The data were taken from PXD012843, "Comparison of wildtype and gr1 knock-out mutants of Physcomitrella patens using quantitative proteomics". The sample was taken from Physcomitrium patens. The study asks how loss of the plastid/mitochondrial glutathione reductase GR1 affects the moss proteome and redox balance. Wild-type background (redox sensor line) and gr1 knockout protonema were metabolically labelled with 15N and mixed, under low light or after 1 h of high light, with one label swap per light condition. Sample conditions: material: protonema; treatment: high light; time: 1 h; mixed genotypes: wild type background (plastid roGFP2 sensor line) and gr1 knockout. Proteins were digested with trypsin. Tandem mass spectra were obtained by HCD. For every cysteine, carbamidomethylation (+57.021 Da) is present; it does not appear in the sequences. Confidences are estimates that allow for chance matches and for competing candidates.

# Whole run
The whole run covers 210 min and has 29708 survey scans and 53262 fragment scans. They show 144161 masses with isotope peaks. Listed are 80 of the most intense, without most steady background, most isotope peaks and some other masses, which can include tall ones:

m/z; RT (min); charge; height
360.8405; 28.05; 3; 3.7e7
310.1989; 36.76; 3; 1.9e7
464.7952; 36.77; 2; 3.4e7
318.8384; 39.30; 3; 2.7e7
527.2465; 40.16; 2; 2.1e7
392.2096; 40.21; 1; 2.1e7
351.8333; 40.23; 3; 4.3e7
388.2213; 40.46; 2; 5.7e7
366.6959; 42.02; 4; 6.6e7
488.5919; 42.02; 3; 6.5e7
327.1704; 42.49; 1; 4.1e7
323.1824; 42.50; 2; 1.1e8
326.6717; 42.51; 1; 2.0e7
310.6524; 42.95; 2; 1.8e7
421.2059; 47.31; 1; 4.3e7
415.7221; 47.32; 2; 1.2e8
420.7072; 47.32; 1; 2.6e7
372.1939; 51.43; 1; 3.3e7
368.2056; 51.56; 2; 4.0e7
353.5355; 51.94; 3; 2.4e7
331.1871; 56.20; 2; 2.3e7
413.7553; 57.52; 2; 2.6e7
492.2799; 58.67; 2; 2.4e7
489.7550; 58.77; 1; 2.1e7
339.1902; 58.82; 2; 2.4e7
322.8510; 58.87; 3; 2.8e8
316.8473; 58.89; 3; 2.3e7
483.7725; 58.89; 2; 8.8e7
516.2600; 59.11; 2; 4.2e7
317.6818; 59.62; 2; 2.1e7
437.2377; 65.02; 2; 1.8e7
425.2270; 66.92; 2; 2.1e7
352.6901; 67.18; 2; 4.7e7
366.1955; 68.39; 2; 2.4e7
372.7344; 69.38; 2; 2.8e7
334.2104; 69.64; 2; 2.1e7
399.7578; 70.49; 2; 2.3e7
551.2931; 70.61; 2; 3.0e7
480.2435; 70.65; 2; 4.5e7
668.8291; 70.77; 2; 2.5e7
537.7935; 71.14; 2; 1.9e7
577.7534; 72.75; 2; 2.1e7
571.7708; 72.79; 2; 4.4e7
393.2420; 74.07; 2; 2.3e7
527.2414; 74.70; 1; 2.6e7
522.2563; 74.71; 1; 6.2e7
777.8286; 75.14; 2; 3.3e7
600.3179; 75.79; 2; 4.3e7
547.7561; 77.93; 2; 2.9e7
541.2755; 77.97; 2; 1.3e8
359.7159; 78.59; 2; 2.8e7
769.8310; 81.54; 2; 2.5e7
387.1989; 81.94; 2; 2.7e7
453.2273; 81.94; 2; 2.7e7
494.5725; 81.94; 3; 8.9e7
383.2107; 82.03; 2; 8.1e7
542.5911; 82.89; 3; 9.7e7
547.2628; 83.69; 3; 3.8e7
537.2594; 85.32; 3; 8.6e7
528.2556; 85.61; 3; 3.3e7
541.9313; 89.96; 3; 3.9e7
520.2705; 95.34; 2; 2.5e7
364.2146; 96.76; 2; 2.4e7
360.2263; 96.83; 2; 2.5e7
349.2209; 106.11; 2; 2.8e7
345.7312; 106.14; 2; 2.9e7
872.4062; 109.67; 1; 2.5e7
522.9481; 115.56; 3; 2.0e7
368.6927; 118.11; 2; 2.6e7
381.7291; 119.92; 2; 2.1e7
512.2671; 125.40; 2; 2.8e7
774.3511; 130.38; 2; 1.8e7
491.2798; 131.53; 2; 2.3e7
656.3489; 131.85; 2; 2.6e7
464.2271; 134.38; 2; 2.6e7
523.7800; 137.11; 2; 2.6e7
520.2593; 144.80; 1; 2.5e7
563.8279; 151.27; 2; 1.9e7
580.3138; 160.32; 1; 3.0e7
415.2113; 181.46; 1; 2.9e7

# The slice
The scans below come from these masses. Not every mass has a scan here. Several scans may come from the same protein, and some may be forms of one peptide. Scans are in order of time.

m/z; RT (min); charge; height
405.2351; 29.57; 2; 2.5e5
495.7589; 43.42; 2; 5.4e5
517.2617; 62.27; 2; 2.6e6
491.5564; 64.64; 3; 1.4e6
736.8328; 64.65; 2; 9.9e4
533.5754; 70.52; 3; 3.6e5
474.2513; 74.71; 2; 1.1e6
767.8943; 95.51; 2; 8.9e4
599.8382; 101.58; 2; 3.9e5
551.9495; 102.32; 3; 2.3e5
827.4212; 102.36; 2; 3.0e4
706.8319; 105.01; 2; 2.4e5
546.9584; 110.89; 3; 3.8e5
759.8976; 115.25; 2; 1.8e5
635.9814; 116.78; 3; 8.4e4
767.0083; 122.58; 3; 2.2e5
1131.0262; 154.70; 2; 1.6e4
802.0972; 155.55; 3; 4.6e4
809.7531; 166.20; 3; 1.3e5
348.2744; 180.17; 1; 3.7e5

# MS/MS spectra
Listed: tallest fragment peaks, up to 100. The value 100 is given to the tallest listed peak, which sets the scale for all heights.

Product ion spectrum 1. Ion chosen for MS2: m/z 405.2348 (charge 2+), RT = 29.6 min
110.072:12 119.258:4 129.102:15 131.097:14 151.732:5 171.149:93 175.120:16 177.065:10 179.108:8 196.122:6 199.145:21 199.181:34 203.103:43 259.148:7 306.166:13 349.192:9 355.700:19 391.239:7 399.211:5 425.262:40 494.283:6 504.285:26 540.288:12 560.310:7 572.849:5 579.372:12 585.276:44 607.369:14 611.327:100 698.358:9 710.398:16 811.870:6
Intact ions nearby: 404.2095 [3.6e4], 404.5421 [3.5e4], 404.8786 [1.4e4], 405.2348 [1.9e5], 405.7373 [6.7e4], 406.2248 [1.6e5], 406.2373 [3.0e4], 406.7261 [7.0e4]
Proposed peptide: VVADHIR [99%]
Source protein: Alanine--tRNA ligase (LOC112278428, A0A2K1IB12)
Annotation: 110.072 imm. H | 171.149 a2 | 175.120 y1 | 199.145 b2 | 306.166 y5++ | 355.700 y6++ | 425.262 y3 | 540.288 y4 | 611.327 y5 | 710.398 y6

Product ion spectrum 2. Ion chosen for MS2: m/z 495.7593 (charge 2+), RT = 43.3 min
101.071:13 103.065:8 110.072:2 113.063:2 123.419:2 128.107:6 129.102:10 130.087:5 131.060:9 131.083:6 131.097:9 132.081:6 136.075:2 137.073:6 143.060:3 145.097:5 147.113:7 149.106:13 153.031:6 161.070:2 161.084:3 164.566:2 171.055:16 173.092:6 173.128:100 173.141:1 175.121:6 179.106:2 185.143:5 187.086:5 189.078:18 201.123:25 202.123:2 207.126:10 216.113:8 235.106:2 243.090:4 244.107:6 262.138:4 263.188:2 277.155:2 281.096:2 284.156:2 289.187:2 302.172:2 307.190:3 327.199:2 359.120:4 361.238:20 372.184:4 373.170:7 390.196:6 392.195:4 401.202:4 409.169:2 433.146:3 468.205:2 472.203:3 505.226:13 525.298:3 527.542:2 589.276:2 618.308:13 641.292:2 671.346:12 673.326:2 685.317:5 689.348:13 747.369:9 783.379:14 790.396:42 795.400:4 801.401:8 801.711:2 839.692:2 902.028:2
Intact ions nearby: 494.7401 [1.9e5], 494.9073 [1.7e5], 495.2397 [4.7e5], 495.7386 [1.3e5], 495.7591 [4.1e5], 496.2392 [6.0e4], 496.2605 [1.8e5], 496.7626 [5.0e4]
Proposed peptide: TVTAIDQDK [99%]
Source protein: NAD(P)-binding domain-containing protein (LOC112280537, A0A2K1KST9)
Annotation: 101.071 imm. Q | 129.102 y1-H2O | 130.087 y1-NH3 | 145.097 internal TA-CO | 147.113 y1 | 173.092 internal TA | 173.128 a2 | 201.123 b2 | 262.138 y2 | 302.172 b3 | 359.120 internal DQD | 372.184 y3-H2O | 373.170 y3-NH3 | 390.196 y3 | 401.202 internal TAID | 472.203 internal IDQD | 505.226 y4 | 618.308 y5 | 689.348 y6 | 790.396 y7

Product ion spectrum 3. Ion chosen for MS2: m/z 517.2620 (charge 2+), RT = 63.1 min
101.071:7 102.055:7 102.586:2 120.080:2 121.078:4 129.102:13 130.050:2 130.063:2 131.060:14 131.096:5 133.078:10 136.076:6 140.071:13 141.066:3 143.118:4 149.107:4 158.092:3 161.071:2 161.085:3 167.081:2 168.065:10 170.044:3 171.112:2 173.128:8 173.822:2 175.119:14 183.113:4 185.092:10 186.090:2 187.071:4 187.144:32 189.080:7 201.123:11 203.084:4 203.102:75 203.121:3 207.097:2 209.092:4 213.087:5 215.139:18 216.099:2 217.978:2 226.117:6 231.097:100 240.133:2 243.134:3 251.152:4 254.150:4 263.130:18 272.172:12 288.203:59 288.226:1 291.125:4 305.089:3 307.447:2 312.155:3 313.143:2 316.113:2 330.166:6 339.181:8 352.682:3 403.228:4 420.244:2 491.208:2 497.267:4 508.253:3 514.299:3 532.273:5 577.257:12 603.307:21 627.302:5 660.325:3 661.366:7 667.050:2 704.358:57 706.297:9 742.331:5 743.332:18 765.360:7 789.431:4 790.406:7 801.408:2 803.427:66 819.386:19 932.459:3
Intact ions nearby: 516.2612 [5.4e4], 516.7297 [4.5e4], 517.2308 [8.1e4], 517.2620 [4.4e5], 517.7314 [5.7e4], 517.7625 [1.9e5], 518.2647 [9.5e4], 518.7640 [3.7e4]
Proposed peptide: TEVTAEDIR [99%]
Source protein: Mg-protoporphyrin IX chelatase (LOC112287731, A0A2K1JXH1)
Annotation: 102.055 imm. E | 158.092 y1-NH3 | 173.128 internal VT-CO | 175.119 y1 | 183.113 internal VT-H2O | 201.123 internal VT | 203.102 a2 | 213.087 b2-H2O | 231.097 b2 | 288.203 y2 | 312.155 b3-H2O | 316.113 internal AED | 330.166 b3 | 352.682 y6++ | 403.228 y3 | 508.253 precursor-H2O++ | 532.273 y4 | 603.307 y5 | 704.358 y6 | 803.427 y7 | 932.459 y8

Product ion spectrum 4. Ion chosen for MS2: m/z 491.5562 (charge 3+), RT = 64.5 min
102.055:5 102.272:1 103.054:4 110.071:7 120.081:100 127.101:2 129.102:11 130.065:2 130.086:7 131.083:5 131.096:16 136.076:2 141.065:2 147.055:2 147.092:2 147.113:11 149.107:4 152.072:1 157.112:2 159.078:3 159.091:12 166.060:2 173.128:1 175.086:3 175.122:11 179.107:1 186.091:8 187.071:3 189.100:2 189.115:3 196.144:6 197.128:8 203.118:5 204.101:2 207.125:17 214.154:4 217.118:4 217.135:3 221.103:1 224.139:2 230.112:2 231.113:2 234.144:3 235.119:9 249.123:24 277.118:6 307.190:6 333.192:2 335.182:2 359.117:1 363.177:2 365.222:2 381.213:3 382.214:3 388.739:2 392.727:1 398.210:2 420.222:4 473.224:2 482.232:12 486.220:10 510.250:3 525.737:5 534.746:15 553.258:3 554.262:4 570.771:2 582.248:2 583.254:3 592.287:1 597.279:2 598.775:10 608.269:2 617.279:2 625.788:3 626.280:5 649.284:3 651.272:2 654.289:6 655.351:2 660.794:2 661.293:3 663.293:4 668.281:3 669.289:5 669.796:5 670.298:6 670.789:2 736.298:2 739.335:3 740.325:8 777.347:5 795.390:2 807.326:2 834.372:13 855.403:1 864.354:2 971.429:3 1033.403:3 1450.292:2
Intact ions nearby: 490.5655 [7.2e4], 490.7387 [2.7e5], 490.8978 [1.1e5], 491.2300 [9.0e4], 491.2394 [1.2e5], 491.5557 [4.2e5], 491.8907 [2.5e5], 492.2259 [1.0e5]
Proposed peptide: FEGAPHGGAGGDSWK [99%]
Source protein: Jacalin-type lectin domain-containing protein (LOC112287139, A9TBR3)
Annotation: 102.055 imm. E | 110.071 imm. H | 120.081 imm. F | 129.102 y1-H2O | 130.086 y1-NH3 | 147.113 y1 | 159.091 imm. W | 187.071 internal EG | 207.125 internal PH-CO | 235.119 internal PH | 249.123 a2 | 277.118 b2 | 333.192 y2 | 363.177 internal GAPH | 420.222 y3 | 486.220 y10++ | 525.737 y11-H2O++ | 534.746 y11++ | 598.775 y13++ | 654.289 y14-H2O++ | 663.293 y14++ | 777.347 y8 | 834.372 y9 | 971.429 y10

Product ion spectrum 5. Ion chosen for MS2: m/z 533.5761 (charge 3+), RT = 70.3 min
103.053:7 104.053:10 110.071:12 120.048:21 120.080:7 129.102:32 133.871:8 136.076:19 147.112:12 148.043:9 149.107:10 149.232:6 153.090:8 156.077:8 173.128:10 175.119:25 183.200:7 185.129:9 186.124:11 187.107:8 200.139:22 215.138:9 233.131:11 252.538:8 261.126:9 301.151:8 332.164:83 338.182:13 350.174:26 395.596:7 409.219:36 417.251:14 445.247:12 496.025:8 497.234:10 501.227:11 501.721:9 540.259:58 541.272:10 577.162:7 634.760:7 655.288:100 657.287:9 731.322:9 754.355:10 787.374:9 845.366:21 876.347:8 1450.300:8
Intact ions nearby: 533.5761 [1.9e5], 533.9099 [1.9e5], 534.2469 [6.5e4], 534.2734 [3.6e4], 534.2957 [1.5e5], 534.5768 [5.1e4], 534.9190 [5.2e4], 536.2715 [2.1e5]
Proposed peptide: VGKDDTDNVDMAYR [99%]
Source protein: Alanine--tRNA ligase (LOC112278428, A0A2K1IB12)
Annotation: 104.053 imm. M | 129.102 a2 | 136.076 imm. Y | 175.119 y1 | 186.124 internal GK | 301.151 internal GKD | 338.182 y2 | 409.219 y3 | 497.234 b5-H2O | 540.259 y4 | 655.288 y5 | 731.322 b7 | 754.355 y6 | 845.366 b8

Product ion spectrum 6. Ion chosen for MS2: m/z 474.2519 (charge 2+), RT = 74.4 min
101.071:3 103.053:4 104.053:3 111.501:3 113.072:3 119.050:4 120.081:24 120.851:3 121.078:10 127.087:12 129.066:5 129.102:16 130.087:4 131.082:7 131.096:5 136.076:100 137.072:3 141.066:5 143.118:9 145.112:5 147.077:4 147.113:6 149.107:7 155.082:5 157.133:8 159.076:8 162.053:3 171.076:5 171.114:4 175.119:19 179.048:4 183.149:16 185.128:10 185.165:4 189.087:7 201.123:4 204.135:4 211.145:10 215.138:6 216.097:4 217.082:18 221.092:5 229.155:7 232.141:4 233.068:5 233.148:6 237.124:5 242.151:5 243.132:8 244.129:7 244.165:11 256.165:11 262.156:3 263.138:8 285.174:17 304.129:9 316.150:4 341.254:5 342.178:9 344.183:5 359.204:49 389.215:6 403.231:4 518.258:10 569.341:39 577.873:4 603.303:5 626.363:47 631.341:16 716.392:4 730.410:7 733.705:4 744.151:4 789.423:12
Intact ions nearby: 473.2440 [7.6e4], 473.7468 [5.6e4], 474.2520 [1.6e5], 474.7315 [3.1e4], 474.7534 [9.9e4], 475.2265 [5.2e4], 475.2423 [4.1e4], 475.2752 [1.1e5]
Proposed peptide: GTYGPIPSR [99%]
Source protein: Jacalin-type lectin domain-containing protein (LOC112287139, A9TBR3)
Annotation: 127.087 internal GP-CO | 131.082 a2 | 136.076 imm. Y | 141.066 b2-H2O | 155.082 internal GP | 159.076 b2 | 175.119 y1 | 183.149 internal PI-CO | 211.145 internal PI | 221.092 internal YG | 285.174 y5++ | 304.129 b3-H2O | 342.178 y3-NH3 | 359.204 y3 | 569.341 y5 | 626.363 y6 | 789.423 y7

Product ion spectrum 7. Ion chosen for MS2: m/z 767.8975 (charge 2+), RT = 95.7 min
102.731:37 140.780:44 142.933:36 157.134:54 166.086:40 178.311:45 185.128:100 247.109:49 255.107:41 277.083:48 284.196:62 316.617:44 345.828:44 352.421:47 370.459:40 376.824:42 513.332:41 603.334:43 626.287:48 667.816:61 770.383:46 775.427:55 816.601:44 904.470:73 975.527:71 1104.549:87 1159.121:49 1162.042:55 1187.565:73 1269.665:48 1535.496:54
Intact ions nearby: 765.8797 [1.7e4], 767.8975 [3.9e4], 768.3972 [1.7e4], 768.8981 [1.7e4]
Proposed peptide: ALVM(ox)EAEATSQLQK [99%]
Source protein: Alanine--tRNA ligase (LOC112278428, A0A2K1IB12)
Annotation: 157.134 a2 | 185.128 b2 | 284.196 b3 | 775.427 y7 | 904.470 y8 | 1104.549 y10

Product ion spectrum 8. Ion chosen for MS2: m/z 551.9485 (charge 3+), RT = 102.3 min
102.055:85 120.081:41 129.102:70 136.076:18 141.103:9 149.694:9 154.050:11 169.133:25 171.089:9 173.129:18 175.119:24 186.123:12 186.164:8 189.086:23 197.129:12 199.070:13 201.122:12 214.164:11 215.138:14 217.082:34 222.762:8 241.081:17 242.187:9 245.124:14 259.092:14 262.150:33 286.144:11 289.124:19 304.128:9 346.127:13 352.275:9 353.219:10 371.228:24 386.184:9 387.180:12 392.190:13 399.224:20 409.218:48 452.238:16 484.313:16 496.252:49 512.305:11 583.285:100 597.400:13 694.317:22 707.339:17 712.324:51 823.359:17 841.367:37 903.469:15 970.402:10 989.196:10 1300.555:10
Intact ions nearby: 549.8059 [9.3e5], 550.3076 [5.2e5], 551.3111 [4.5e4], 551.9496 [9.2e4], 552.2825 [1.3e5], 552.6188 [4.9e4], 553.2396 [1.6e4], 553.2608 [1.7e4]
Proposed peptide: IKEIISEEESSFSR [99%]
Source protein: Alanine--tRNA ligase (LOC112278428, A0A2K1IB12)
Annotation: 102.055 imm. E | 120.081 imm. F | 173.129 internal IS-CO | 175.119 y1 | 189.086 internal SE-CO | 199.070 internal SE-H2O | 201.122 internal IS | 217.082 internal SE | 241.081 internal EE-H2O | 242.187 b2 | 245.124 y2-NH3 | 259.092 internal EE | 262.150 y2 | 346.127 internal SEE | 353.219 b3-H2O | 371.228 b3 | 392.190 y3-NH3 | 409.218 y3 | 484.313 b4 | 496.252 y4 | 583.285 y5 | 597.400 b5 | 694.317 y6-H2O | 712.324 y6 | 823.359 y7-H2O | 841.367 y7 | 970.402 y8

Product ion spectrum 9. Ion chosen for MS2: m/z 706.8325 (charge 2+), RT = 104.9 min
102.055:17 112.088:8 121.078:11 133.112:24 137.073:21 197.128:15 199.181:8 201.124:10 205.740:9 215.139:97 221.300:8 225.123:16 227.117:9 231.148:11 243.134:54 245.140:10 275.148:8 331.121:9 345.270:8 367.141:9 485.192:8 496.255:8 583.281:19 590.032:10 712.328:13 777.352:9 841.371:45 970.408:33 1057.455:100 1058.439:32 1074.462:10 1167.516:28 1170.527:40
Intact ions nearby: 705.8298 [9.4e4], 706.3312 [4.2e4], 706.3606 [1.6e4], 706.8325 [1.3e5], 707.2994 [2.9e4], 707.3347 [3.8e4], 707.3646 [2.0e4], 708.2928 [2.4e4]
Relative to scan 8, the neutral mass is about 241.17 Da lighter. Recurring here: scan 8's y4, y5, y6, y7 and y8. Shifted by that mass: scan 8's b4 to 243.134 (b2 here).
Proposed peptide: EIISEEESSFSR [99%]
Source protein: Alanine--tRNA ligase (LOC112278428, A0A2K1IB12)
Annotation: 102.055 a1 | 112.088 imm. R-NH3 | 201.124 internal IS | 215.139 a2 | 225.123 b2-H2O | 243.134 b2 | 496.255 y4 | 583.281 y5 | 712.328 y6 | 841.371 y7 | 970.408 y8 | 1057.455 y9 | 1170.527 y10

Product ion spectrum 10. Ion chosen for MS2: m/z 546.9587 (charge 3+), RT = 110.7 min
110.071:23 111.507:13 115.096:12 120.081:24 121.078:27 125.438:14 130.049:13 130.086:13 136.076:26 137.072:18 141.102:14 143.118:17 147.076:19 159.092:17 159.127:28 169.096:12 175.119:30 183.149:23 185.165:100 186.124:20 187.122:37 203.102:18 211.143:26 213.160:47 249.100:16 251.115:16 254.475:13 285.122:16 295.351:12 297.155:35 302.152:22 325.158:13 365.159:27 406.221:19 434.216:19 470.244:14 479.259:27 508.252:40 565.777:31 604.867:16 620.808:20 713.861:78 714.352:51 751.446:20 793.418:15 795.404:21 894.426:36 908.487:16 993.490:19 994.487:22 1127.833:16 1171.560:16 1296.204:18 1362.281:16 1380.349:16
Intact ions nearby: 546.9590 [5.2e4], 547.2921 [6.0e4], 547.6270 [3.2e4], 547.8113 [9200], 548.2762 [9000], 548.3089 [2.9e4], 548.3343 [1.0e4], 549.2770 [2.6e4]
Proposed peptide: VLPAQHVDTGLGFER [90%]
Source protein: Alanine--tRNA ligase (LOC112278428, A0A2K1IB12)
Annotation: 110.071 imm. H | 120.081 imm. F | 175.119 y1 | 185.165 a2 | 213.160 b2 | 297.155 internal PAQ | 434.216 internal PAQH | 508.252 y4 | 565.777 y10++ | 620.808 y11-H2O++ | 713.861 y13++ | 894.426 y8 | 993.490 y9 | 994.487 y9 13C

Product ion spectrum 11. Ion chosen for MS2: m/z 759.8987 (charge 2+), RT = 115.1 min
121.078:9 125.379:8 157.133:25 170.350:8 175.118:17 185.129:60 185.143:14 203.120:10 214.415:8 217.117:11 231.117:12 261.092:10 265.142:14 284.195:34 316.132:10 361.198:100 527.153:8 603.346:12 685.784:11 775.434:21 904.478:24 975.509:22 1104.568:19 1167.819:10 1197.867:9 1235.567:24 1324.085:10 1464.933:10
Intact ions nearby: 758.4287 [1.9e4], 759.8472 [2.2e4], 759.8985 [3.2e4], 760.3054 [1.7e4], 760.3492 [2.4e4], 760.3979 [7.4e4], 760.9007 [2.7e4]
Relative to scan 7, this peptide measures about 16.00 Da lighter. The peaks in common include that scan's b2, b3, y7, y8 and y10.
Proposed peptide: ALVMEAEATSQLQK [99%]
Source protein: Alanine--tRNA ligase (LOC112278428, A0A2K1IB12)
Annotation: 157.133 a2 | 185.129 b2 | 203.120 internal VM-CO | 231.117 internal VM | 261.092 internal ME | 284.195 b3 | 603.346 y5 | 775.434 y7 | 904.478 y8 | 975.509 y9 | 1104.568 y10

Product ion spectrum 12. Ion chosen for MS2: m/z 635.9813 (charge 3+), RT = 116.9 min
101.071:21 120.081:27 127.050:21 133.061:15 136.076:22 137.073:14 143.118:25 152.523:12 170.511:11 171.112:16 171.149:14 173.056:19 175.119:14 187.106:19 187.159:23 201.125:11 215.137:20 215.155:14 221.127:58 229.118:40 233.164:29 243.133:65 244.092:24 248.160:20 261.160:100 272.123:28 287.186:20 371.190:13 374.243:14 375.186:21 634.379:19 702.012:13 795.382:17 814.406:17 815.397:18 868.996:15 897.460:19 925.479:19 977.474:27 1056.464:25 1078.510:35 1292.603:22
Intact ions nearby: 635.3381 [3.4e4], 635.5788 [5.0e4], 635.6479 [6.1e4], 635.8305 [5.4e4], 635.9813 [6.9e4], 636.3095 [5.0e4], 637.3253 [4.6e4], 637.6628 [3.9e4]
Proposed peptide: GDVVEIDVTYTNDHVTK via the M+1 peak [99%]
Source protein: Jacalin-type lectin domain-containing protein (LOC112287139, A9TBR3)
Annotation: 136.076 imm. Y | 173.056 b2 | 248.160 y2 | 272.123 b3 | 371.190 b4 | 814.406 y7 | 977.474 y8 | 1078.510 y9 | 1292.603 y11

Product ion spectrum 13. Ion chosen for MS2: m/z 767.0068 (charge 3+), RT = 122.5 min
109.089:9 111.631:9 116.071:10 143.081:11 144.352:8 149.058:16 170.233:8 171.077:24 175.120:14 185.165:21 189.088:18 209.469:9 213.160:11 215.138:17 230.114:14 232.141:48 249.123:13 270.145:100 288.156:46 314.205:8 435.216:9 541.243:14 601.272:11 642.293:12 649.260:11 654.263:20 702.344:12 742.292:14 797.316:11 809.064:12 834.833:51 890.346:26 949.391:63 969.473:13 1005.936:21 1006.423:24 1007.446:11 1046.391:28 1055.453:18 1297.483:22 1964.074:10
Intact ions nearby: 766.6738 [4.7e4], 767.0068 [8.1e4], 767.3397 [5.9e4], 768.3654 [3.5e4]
Proposed peptide: STVITQGQWGGHGGYDFCDGR via the M+1 peak [99%]
Source protein: Jacalin-type lectin domain-containing protein (LOC112287139, A9TBR3)
Annotation: 171.077 b2-H2O | 175.120 y1 | 185.165 internal VI-CO | 189.088 b2 | 213.160 internal VI | 215.138 internal IT | 230.114 internal TQ | 232.141 y2 | 270.145 b3-H2O | 288.156 b3 | 314.205 internal TVI | 649.260 y12++ | 654.263 y5 | 742.292 y13++ | 797.316 y14-H2O++ | 834.833 y15++ | 890.346 y16-NH3++ | 949.391 y17++ | 1005.936 y18++ | 1046.391 y9 | 1055.453 y19++ | 1297.483 y12

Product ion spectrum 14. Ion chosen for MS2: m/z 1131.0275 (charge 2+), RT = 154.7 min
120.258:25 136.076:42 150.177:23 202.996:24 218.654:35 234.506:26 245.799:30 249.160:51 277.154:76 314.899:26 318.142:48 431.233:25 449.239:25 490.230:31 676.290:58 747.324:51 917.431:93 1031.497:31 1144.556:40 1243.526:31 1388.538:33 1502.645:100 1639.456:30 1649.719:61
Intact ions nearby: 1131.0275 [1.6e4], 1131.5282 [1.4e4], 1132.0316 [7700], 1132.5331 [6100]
Proposed peptide: LYATYFGGDENLGLAADDEAR [90%]
Source protein: Alanine--tRNA ligase (LOC112278428, A0A2K1IB12)
Annotation: 136.076 imm. Y | 249.160 a2 | 277.154 b2 | 431.233 b4-H2O | 449.239 b4 | 490.230 y4 | 676.290 y6 | 747.324 y7 | 917.431 y9 | 1144.556 y11

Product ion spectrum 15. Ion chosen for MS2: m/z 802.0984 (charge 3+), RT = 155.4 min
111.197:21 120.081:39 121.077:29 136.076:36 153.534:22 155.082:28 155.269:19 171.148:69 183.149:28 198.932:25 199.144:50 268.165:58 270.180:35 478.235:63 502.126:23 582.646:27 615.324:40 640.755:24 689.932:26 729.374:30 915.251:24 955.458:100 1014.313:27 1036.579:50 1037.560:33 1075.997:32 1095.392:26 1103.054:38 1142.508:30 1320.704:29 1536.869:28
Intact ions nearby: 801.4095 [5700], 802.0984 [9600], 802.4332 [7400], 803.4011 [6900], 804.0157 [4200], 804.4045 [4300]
Proposed peptide: VVAIGRPVEDLLADPENPNWAK via the M+1 peak [90%]
Source protein: Alanine--tRNA ligase (LOC112278428, A0A2K1IB12)
Annotation: 171.148 a2 | 199.144 b2 | 270.180 b3 | 478.235 y8++ | 615.324 y5 | 729.374 y6 | 955.458 y8 | 1036.579 b10 | 1103.054 y20++

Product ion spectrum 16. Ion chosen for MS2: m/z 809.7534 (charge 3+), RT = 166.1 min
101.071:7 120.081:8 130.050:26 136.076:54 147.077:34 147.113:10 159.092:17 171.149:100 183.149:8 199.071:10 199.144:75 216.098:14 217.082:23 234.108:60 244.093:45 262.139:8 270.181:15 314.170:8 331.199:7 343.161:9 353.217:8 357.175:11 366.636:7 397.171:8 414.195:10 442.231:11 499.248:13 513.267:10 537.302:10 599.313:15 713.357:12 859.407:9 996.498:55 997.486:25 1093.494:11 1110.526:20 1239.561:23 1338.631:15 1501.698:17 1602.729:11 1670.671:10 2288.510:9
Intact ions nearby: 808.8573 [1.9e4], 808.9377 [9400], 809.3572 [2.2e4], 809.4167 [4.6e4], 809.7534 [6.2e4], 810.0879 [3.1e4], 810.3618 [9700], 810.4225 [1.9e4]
Proposed peptide: VVDQLGVLTYVENPWNSHLDK via the M+1 peak [99%]
Source protein: Jacalin-type lectin domain-containing protein (LOC112287139, A9TBR3)
Annotation: 101.071 imm. Q | 136.076 imm. Y | 147.113 y1 | 159.092 imm. W | 171.149 a2 | 199.144 b2 | 216.098 internal DQ-CO | 244.093 internal DQ | 262.139 y2 | 270.181 internal LGV | 314.170 b3 | 343.161 internal VDQ | 357.175 internal DQL | 414.195 internal DQLG | 442.231 b4 | 537.302 b5-H2O | 599.313 y5 | 713.357 y6 | 996.498 y8 | 1093.494 y9-NH3 | 1110.526 y9 | 1239.561 y10 | 1338.631 y11 | 1501.698 y12 | 1602.729 y13

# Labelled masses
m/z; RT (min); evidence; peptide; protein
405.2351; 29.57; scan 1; VVADHIR; Alanine--tRNA ligase (A0A2K1IB12)
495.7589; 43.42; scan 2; TVTAIDQDK; NAD(P)-binding domain-containing protein (A0A2K1KST9)
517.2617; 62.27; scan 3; TEVTAEDIR; Mg-protoporphyrin IX chelatase (A0A2K1JXH1)
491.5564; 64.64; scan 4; FEGAPHGGAGGDSWK; Jacalin-type lectin domain-containing protein (A9TBR3)
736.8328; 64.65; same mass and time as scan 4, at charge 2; FEGAPHGGAGGDSWK; Jacalin-type lectin domain-containing protein (A9TBR3)
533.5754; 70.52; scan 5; VGKDDTDNVDMAYR; Alanine--tRNA ligase (A0A2K1IB12)
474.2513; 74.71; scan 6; GTYGPIPSR; Jacalin-type lectin domain-containing protein (A9TBR3)
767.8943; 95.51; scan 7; ALVM(ox)EAEATSQLQK; Alanine--tRNA ligase (A0A2K1IB12)
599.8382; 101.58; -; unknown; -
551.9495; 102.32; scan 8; IKEIISEEESSFSR; Alanine--tRNA ligase (A0A2K1IB12)
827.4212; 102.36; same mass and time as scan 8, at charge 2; IKEIISEEESSFSR; Alanine--tRNA ligase (A0A2K1IB12)
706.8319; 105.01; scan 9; EIISEEESSFSR; Alanine--tRNA ligase (A0A2K1IB12)
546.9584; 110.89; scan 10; VLPAQHVDTGLGFER; Alanine--tRNA ligase (A0A2K1IB12)
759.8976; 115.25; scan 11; ALVMEAEATSQLQK; Alanine--tRNA ligase (A0A2K1IB12)
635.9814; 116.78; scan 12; GDVVEIDVTYTNDHVTK via the M+1 peak; Jacalin-type lectin domain-containing protein (A9TBR3)
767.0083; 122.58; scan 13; STVITQGQWGGHGGYDFCDGR via the M+1 peak; Jacalin-type lectin domain-containing protein (A9TBR3)
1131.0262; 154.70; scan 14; LYATYFGGDENLGLAADDEAR; Alanine--tRNA ligase (A0A2K1IB12)
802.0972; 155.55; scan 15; VVAIGRPVEDLLADPENPNWAK via the M+1 peak; Alanine--tRNA ligase (A0A2K1IB12)
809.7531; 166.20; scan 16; VVDQLGVLTYVENPWNSHLDK via the M+1 peak; Jacalin-type lectin domain-containing protein (A9TBR3)
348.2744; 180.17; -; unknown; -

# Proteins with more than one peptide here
- Scans 1, 5, 7, 8, 9, 10, 11, 14 and 15: 8 peptides of Alanine--tRNA ligase (LOC112278428, A0A2K1IB12). These scans cover residues 159-179, 257-271, 308-328, 396-409, 487-500 and 708-729 of its 974 residues.
- Scans 4, 6, 12, 13 and 16: 5 peptides of Jacalin-type lectin domain-containing protein (LOC112287139, A9TBR3). These scans cover residues 25-41, 154-174, 281-301, 357-371 and 401-409 of its 469 residues.